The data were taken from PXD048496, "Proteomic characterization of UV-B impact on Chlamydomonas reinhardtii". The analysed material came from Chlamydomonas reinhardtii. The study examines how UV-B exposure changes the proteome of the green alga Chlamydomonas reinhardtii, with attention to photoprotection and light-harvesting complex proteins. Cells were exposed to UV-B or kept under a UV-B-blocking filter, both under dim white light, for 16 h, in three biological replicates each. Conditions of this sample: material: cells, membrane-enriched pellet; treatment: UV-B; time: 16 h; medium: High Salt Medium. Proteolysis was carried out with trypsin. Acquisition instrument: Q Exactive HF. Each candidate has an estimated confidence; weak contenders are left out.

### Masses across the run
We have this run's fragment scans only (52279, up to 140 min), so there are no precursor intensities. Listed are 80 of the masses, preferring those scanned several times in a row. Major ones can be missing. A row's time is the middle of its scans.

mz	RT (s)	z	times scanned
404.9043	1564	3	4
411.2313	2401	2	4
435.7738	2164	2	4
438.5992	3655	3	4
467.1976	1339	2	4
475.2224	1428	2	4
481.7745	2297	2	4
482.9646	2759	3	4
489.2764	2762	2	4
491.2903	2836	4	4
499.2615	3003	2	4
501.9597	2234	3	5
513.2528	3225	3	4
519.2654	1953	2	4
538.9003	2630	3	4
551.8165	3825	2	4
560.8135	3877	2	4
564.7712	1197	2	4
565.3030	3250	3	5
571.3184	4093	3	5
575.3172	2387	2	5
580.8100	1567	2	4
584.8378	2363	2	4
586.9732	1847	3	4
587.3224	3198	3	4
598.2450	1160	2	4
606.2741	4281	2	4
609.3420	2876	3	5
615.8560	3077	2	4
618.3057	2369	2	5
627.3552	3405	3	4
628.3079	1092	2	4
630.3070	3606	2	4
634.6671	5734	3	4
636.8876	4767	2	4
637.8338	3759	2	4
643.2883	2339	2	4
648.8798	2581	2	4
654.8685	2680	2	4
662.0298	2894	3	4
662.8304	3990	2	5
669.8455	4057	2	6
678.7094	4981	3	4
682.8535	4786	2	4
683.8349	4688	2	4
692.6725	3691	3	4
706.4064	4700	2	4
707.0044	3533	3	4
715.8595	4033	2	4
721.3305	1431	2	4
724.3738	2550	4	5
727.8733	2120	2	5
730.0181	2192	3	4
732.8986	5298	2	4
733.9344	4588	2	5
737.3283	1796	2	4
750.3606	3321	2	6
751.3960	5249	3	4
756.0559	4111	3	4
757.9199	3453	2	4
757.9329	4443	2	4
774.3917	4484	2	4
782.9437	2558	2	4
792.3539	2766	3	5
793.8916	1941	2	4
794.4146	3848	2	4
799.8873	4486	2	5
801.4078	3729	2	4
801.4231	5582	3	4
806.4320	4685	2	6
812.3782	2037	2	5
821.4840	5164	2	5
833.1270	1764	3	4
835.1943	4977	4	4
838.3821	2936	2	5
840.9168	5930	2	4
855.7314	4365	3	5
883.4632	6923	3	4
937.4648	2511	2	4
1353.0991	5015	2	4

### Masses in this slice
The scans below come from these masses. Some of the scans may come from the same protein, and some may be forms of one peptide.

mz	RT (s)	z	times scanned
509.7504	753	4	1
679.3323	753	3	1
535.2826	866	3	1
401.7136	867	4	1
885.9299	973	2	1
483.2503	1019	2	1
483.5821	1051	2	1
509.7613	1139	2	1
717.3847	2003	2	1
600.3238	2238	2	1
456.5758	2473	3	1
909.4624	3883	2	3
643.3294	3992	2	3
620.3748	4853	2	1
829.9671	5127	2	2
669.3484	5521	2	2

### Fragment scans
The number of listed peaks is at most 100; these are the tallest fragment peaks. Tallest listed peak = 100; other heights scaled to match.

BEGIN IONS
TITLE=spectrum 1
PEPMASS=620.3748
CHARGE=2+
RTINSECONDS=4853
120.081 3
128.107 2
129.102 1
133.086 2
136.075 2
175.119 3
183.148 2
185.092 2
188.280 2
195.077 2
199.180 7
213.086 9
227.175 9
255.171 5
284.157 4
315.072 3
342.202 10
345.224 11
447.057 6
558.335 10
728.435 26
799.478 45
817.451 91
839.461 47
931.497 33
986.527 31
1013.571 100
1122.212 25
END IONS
Annotation: y1+ +R (175.119) | y5+ (558.335) | y7+ +GL (728.435) | y8+ +A (799.478) | y10+ +DV (1013.571) | b2+ +LI (227.175) | b3+ +D (342.202) | a2+ (199.180)
Hits:
1) LIDVAGLLQAAR (99%)

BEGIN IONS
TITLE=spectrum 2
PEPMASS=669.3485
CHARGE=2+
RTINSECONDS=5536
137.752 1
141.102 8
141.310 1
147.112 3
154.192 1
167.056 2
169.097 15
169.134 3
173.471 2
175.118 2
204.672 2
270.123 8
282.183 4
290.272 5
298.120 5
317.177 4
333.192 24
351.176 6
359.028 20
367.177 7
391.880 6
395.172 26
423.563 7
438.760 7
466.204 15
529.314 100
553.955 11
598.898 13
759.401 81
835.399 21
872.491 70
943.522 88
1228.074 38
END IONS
Annotation: y1+ +K (147.112) | y2+ +W (333.192) | y4+ +PV (529.314) | y6+ +TE (759.401) | y7+ +L (872.491) | y8+ +A (943.522) | b2+ +[-17.0265]-QW (298.120) | b3+ +P (395.172) | b4+ +A (466.204) | a2+ (270.123) | a3+ (367.177) | internal-PA-CO (141.102) | internal-PA (169.097) | internal-PAL (282.183)
Hits:
1) [-17.0265]-QWPALTEPVWK (99%)

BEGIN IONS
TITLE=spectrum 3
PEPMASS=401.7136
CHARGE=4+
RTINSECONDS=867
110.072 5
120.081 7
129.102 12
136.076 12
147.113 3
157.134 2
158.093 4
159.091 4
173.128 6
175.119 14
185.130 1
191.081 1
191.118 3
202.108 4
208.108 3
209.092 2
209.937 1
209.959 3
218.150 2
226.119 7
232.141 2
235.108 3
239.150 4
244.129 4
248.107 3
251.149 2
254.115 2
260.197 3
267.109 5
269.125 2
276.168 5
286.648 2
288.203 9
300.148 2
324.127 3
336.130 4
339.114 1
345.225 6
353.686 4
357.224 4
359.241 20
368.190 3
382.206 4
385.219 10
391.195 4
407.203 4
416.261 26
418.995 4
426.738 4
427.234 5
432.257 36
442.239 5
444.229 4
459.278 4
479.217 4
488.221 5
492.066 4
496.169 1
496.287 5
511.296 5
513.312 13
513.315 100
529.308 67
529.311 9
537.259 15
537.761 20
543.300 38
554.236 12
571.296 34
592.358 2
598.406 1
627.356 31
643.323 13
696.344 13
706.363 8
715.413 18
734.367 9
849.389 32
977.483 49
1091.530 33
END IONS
Annotation: y1+ +R (175.119) | y2+ +I (288.203) | y3+ +A (359.241) | y4+ +G (416.261) | y5+ +P (513.315) | y6+ +N (627.356) | b3+ +VRE (385.219) | b4+ +W (571.296) | b5+ +Y (734.367) | b6+ +D (849.389) | b7+ +K (977.483) | b8+ +N (1091.530) | y1-NH3+ (158.093) | y5-NH3+ (496.287) | y8-H2O++ (426.738) | y8-NH3++ (427.234) | b2-NH3+ (239.150) | b2-NH3++ (120.081) | b3-NH3+ (368.190) | b8-H2O++ (537.259) | b12-H2O++ (706.363) | a3+ (357.224) | a4+ (543.300) | internal-AI-CO (157.134) | internal-AI (185.130) | internal-PGA (226.119) | internal-DK (244.129) | internal-NPG (269.125) | imm Y (136.076) | imm W (159.091) | b8-H2O++ isotope (537.761)
Hits:
1) VREWYDKNPGAIR (99%)
Likely also present: AFEHSVPSGLR, 3+, precursor 400.54. Ions: y3+ (345.225) | y4+ (432.257) | y5+ (529.308) | y7+ (715.413)

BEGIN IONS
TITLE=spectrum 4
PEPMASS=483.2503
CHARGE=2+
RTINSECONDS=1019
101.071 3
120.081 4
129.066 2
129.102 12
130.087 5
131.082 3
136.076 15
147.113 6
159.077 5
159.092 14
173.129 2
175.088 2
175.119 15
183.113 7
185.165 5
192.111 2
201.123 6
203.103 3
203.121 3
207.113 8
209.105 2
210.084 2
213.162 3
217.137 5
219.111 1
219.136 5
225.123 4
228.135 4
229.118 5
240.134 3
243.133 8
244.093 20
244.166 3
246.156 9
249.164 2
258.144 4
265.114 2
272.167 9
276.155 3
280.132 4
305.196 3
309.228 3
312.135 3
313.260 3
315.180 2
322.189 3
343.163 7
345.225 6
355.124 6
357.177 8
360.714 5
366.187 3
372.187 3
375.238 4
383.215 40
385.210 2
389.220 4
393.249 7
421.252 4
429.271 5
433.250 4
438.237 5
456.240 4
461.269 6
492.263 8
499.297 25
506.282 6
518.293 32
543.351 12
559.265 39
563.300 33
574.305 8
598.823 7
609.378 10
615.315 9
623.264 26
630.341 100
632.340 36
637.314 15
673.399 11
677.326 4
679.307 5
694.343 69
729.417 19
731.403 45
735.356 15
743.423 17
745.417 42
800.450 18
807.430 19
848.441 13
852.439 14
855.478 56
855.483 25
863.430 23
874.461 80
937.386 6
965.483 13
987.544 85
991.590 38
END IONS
Annotation: y1+ +R (175.119) | y3+ +GL (345.225) | y4+ +M[+15.9949] (492.263) | y5+ +A (563.300) | y6+ +M (694.343) | y7+ +I (807.430) | b2+ +SA (159.077) | b3+ +I (272.167) | y6-CH4SO+ (630.341) | y6-NH3+ (677.326) | y7-CH4SO+ (743.423) | a2+ (131.082) | a3+ (244.166)
Hits:
1) SAIMAM[+15.9949]GLR (90%)

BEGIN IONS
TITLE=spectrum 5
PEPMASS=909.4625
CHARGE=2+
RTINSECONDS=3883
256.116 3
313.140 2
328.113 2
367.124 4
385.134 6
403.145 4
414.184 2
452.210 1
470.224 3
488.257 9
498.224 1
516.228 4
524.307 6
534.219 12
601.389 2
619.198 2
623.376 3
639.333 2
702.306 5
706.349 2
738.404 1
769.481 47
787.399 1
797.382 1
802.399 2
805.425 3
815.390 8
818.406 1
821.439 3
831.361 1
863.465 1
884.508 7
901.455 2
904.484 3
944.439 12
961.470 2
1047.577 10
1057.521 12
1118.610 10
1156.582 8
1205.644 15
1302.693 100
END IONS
Annotation: y5+ (601.389) | y7+ +PA (769.481) | y8+ +D (884.508) | y9+ +Y (1047.577) | y10+ +A (1118.610) | y11+ +S (1205.644) | y12+ +P (1302.693) | b4+ (403.145) | b5+ +L (516.228) | b3-H2O+ (328.113) | b4-H2O+ (385.134) | b5-H2O+ (498.224) | internal-PAIEL (524.307) | internal-PSAYD (534.219) | internal-PAIELV (623.376)
Hits:
1) EDTGLPSAYDPAIELVK (99%)

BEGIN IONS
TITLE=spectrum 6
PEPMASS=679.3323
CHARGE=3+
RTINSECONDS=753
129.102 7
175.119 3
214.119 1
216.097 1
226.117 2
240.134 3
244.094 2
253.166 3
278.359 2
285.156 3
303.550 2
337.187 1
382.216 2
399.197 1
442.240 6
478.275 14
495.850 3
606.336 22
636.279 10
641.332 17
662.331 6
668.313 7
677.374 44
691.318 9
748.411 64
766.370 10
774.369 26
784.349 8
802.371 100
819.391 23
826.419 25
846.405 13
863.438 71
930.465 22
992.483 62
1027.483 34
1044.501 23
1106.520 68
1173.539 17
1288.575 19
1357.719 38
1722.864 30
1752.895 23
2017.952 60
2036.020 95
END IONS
Annotation: y1+ +R (175.119) | y4+ +GFV (478.275) | y5+ +Q (606.336) | y6+ +A (677.374) | y7+ +A (748.411) | y8+ +D (863.438) | y9+ +E (992.483) | y10+ +N (1106.520) | b4+ (442.240) | b8+ (802.371) | b9+ +K (930.465) | b10+ +N (1044.501) | b11+ +E (1173.539) | b12+ +D (1288.575) | y8-NH3+ (846.405) | b2-NH3+ (253.166) | b8-H2O+ (784.349) | b10-NH3+ (1027.483) | b12-NH3++ (636.279) | a8+ (774.369) | internal-NE-CO (216.097) | internal-NE (244.094)
Hits:
1) LRGDSSGEKNEDAAQGFVR (99%)

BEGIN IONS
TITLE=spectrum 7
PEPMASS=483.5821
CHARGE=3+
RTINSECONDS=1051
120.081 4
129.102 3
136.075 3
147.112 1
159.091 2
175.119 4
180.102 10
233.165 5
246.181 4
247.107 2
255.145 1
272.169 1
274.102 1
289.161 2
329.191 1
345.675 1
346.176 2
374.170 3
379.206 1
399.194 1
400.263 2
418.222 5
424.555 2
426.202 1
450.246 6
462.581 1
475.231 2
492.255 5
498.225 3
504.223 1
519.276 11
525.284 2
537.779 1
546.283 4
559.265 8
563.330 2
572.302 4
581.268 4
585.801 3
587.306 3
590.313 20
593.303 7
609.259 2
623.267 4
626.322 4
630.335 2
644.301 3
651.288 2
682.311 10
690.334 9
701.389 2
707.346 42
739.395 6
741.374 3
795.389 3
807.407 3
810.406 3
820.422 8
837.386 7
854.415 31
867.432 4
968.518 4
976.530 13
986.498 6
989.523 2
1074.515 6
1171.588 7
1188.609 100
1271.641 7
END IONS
Annotation: y1+ +R (175.119) | y3+ +GF (379.206) | y4+ +A (450.246) | y5+ +I (563.330) | y7+ +EQ (820.422) | y8+ +R (976.530) | y9++ +D (546.283) | y10+ +P (1188.609) | y10-NH3+ (1171.588) | y10-H2O++ (585.801) | y11-CH4SO+ (1271.641) | imm F (120.081)
Hits:
1) LM[+15.9949]PDREQIAGFR (99%)

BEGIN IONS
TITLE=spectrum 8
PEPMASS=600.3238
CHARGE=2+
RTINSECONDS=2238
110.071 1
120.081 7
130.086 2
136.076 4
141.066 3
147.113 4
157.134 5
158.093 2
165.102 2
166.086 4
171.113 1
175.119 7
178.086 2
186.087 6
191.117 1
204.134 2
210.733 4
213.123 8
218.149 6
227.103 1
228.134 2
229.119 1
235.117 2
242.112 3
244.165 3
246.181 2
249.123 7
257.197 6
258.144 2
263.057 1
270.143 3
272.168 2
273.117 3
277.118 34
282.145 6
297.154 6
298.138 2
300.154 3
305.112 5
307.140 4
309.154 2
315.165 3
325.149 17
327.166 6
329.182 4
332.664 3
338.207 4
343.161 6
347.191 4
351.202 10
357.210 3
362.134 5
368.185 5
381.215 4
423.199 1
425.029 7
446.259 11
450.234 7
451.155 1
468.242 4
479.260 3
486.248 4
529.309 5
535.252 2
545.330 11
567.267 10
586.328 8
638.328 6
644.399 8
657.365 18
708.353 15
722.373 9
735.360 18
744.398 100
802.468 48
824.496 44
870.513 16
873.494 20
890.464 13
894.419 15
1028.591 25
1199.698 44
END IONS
Annotation: y1+ +R (175.119) | y5+ (529.309) | y6+ +G (586.328) | y7+ +A (657.365) | y7++ (329.182) | y8+ +S (744.398) | b2+ +[+27.9949]-VN (242.112) | b3+ +T (343.161) | y1-NH3+ (158.093) | b3-H2O+ (325.149) | a3+ (315.165) | internal-LGS (258.144)
Hits:
1) [+27.9949]-VNTISAGPLGSR (90%)

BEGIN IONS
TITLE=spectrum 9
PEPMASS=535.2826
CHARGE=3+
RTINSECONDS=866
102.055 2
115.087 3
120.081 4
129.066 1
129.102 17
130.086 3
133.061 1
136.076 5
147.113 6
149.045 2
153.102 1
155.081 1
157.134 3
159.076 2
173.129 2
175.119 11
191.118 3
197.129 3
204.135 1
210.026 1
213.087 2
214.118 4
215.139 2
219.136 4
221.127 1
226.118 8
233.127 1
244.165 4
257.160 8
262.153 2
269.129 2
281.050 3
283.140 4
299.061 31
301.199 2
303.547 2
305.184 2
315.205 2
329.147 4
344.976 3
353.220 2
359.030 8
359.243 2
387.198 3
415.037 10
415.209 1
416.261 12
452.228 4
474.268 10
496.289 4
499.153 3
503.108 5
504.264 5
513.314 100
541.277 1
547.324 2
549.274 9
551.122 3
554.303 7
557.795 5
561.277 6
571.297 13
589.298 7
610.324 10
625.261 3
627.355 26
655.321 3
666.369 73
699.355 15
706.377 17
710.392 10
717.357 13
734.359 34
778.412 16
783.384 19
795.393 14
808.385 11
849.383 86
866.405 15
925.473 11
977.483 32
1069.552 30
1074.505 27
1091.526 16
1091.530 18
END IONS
The same neutral mass as scan 3, in a different charge state and at about the same time. Recurring here: that scan's b6+, b7+, b8+, y1+, y3+, y4+, y5+ and y6+.
Annotation: y1+ +R (175.119) | y3+ +AI (359.243) | y4+ +G (416.261) | y5+ +P (513.314) | y5++ (257.160) | y6+ +N (627.355) | b4+ (571.297) | b5+ +Y (734.359) | b6+ +D (849.383) | b7+ +K (977.483) | b8+ +N (1091.526) | y5-NH3+ (496.289) | b2-NH3++ (120.081) | b8-NH3+ (1074.505) | internal-GA (129.066) | internal-PG (155.081) | internal-PGA (226.118) | imm E (102.055) | imm Y (136.076)
Hits:
1) VREWYDKNPGAIR (99%)

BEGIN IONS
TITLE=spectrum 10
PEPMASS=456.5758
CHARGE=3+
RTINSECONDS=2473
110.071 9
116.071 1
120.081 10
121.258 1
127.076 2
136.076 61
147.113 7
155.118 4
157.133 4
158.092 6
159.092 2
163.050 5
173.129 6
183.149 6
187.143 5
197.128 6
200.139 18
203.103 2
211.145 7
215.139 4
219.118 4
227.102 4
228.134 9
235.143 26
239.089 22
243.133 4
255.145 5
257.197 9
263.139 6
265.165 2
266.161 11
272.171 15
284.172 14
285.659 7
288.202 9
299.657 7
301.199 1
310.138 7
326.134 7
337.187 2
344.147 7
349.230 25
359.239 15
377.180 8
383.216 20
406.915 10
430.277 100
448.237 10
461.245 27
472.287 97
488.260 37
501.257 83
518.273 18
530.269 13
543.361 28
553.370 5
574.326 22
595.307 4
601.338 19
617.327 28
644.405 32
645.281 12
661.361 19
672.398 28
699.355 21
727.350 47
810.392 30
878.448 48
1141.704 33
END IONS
Annotation: y1+ +K (147.113) | y2+ +H (284.172) | y4+ +GF (488.260) | y5+ +L (601.338) | y7+ +NY (878.448) | b2+ +YV (263.139) | b3+ +N (377.180) | y2-H2O+ (266.161) | a2+ (235.143) | imm H (110.071) | imm F (120.081) | imm Y (136.076)
Hits:
1) YVNINYLGFHK (99%)

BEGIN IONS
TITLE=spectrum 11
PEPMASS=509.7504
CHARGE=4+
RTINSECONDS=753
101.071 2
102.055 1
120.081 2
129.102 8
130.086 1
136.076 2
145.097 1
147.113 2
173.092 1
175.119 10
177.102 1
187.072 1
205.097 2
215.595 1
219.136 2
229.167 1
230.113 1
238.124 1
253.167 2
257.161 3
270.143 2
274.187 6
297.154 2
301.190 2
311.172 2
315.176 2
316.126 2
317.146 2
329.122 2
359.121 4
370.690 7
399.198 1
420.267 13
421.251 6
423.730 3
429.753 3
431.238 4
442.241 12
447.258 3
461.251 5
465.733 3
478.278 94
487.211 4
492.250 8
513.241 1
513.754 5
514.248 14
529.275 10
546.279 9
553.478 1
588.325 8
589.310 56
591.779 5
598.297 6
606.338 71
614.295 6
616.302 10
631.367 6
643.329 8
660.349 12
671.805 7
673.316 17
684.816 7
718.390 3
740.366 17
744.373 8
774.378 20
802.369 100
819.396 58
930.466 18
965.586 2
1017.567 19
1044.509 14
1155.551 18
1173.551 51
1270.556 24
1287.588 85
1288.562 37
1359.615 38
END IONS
The same neutral mass as scan 6, in a different charge state and at about the same time. Recurring here: that scan's b8+, b9+, b10+, b11+, b12+, y1+, y4+ and y5+.
Annotation: y1+ +R (175.119) | y2+ +V (274.187) | y3+ +F (421.251) | y4+ +G (478.278) | y5+ +Q (606.338) | b4+ (442.241) | b5+ +S (529.275) | b6+ +S (616.302) | b8+ +GE (802.369) | b9+ +K (930.466) | b9++ (465.733) | b10+ +N (1044.509) | b11+ +E (1173.551) | b12+ +D (1288.562) | b13+ +A (1359.615) | y2-NH3+ (257.161) | y4-NH3+ (461.251) | y5-NH3+ (589.310) | y6-NH3+ (660.349) | b2-NH3+ (253.167) | b6-H2O+ (598.297) | b10-H2O++ (513.754) | b10-NH3++ (514.248) | b11-H2O+ (1155.551) | b12-H2O+ (1270.556) | b13-NH3++ (671.805) | a8+ (774.378) | internal-GF-CO (177.102) | internal-GE (187.072) | internal-GF (205.097) | internal-NED (359.121) | internal-KNED (487.211) | imm Q (101.071) | imm E (102.055) | imm F (120.081)
Hits:
1) LRGDSSGEKNEDAAQGFVR (99%)

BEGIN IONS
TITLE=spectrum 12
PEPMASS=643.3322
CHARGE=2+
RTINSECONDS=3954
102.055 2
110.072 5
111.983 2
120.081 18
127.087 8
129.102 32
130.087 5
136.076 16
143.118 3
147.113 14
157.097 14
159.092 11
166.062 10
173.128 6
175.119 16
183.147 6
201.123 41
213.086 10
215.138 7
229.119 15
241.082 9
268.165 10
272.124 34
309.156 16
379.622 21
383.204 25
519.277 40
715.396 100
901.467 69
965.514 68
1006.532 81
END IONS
Annotation: y1+ +K (147.113) | y3+ +WW (519.277) | y5+ +PV (715.396) | y7+ +GE (901.467) | b2+ +GV (157.097) | b3+ +D (272.124) | y1-NH3+ (130.087) | a2+ (129.102) | internal-DL-CO (201.123) | internal-DL (229.119) | imm E (102.055) | imm W (159.092)
Hits:
1) GVDLGEPVWWK (99%)

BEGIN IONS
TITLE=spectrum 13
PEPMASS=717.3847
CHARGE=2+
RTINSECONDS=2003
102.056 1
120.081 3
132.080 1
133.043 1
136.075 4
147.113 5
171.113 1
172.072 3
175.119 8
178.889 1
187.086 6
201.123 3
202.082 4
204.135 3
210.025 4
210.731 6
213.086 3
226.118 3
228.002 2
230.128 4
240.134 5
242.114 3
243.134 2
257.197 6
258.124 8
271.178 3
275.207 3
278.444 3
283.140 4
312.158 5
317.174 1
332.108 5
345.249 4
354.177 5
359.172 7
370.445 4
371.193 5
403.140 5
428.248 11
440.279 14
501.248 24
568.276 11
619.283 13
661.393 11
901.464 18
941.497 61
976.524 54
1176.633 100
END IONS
Annotation: y1+ +K (147.113) | y2+ +K (275.207) | y6+ (661.393) | y9+ +SEV (976.524) | y11+ +TV (1176.633) | b2+ +AW (258.124) | b3+ +T (359.172) | y2-H2O+ (257.197) | a2+ (230.128) | internal-VA (171.113) | internal-TV (201.123) | imm E (102.056)
Hits:
1) AWTVSEVAESVKK (98%)

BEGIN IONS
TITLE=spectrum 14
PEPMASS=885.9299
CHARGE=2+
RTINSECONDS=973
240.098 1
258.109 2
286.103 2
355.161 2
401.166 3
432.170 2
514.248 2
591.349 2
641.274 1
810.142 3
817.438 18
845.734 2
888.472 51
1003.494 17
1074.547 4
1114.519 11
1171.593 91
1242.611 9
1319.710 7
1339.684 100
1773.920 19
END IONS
Annotation: y5+ (591.349) | y7+ +PE (817.438) | y8+ +A (888.472) | y9+ +D (1003.494) | y10+ +A (1074.547) | y11+ +P (1171.593) | y12+ +A (1242.611) | y13+ +P (1339.684) | b4+ (432.170) | b3-H2O+ (286.103) | internal-EQ-H2O (240.098) | internal-EQ (258.109) | internal-EQP (355.161)
Hits:
1) SSEQPAPADAPETLTTR (99%)

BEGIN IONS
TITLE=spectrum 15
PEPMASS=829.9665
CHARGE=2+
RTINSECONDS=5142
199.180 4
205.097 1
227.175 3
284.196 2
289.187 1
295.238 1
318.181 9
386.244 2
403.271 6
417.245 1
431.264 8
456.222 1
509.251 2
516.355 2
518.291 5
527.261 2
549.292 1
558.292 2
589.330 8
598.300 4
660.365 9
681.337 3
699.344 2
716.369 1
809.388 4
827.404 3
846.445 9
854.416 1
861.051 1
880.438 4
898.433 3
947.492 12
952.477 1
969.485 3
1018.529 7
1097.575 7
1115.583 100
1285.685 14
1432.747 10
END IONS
Annotation: y3+ +AAK (289.187) | y4+ +Q (417.245) | y5+ +T (518.291) | y6+ +A (589.330) | y7+ +A (660.365) | y8+ +W (846.445) | y9+ +T (947.492) | y10+ +A (1018.529) | y11+ +P (1115.583) | y11++ (558.292) | y13+ +GL (1285.685) | y14+ +F (1432.747) | b2+ +LI (227.175) | b4+ +FG (431.264) | y11-H2O+ (1097.575) | y11-H2O++ (549.292) | a2+ (199.180) | a4+ (403.271) | internal-FG (205.097) | internal-IFG (318.181) | internal-PATW (456.222) | internal-PATWA (527.261) | internal-PATWAA (598.300)
Hits:
1) LIFGLPATWAATQAAK (99%)

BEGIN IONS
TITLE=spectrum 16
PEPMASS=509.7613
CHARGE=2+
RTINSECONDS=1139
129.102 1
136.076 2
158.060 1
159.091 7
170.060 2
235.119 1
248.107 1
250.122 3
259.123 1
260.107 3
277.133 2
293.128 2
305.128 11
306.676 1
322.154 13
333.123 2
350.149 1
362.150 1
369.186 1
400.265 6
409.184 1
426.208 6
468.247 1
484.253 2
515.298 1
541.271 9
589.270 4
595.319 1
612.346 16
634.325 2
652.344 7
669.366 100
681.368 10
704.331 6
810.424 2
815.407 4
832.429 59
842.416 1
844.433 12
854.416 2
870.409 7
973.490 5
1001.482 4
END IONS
Annotation: y4+ (515.298) | y5+ +P (612.346) | y5++ (306.676) | y6+ +G (669.366) | y7+ +Y (832.429) | b2+ +WY (350.149) | y5-NH3+ (595.319) | y6-NH3+ (652.344) | y7-NH3+ (815.407) | a2+ (322.154) | imm Y (136.076) | imm W (159.091)
Hits:
1) WYGPSRPR (90%)

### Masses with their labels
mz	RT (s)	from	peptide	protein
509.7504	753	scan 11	LRGDSSGEKNEDAAQGFVR	SPX domain-containing protein (A0A2K3DF66)
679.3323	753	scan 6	LRGDSSGEKNEDAAQGFVR	SPX domain-containing protein (A0A2K3DF66)
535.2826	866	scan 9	VREWYDKNPGAIR	Uncharacterized protein (A8IUU3)
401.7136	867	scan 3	VREWYDKNPGAIR	Uncharacterized protein (A8IUU3)
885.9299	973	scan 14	SSEQPAPADAPETLTTR	Chlorophyll a-b binding protein, chloroplastic (A0A2K3E2Y8)
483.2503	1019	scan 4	SAIMAM[+15.9949]GLR	Uncharacterized protein (A8IUU3)
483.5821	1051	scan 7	LM[+15.9949]PDREQIAGFR	SPX domain-containing protein (A0A2K3DF66)
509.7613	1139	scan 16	WYGPSRPR	Chlorophyll a-b binding protein, chloroplastic (A0A2K3E2Y8)
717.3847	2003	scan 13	AWTVSEVAESVKK	Uncharacterized protein (A0A2K3DQI2)
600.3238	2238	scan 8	[+27.9949]-VNTISAGPLGSR	Uncharacterized protein (A0A2K3DQI2)
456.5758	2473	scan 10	YVNINYLGFHK	SPX domain-containing protein (A0A2K3DF66)
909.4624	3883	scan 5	EDTGLPSAYDPAIELVK	Uncharacterized protein (A8IUU3)
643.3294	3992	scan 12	GVDLGEPVWWK	Chlorophyll a-b binding protein, chloroplastic (A0A2K3E2Y8)
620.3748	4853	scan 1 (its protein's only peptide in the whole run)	LIDVAGLLQAAR	Uncharacterized protein (A0A2K3DQY4) (rests on one peptide)
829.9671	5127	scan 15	LIFGLPATWAATQAAK	Uncharacterized protein (A8IUU3)
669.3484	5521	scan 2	[-17.0265]-QWPALTEPVWK	Uncharacterized protein (A8IUU3)

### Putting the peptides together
- Scans 2, 3, 4, 5, 9 and 15: 5 peptides of Uncharacterized protein (CHLRE_14g630847v5, A8IUU3). These scans cover residues 181-196, 234-246, 253-269, 282-290 and 352-362 of its 399 residues.
- Scans 6, 7, 10 and 11: 3 peptides of SPX domain-containing protein (CHLRE_09g402775v5, A0A2K3DF66). These scans cover residues 128-138, 184-202 and 570-581 of its 778 residues.
- Scans 8 and 13: 2 peptides of Uncharacterized protein (CHLRE_06g294950v5, A0A2K3DQI2). These scans cover residues 177-189 and 292-303 of its 374 residues.
- Scans 12, 14 and 16: 3 peptides of Chlorophyll a-b binding protein, chloroplastic (CHLRE_02g110750v5, A0A2K3E2Y8). These scans cover residues 60-76, 166-173 and 237-247 of its 388 residues.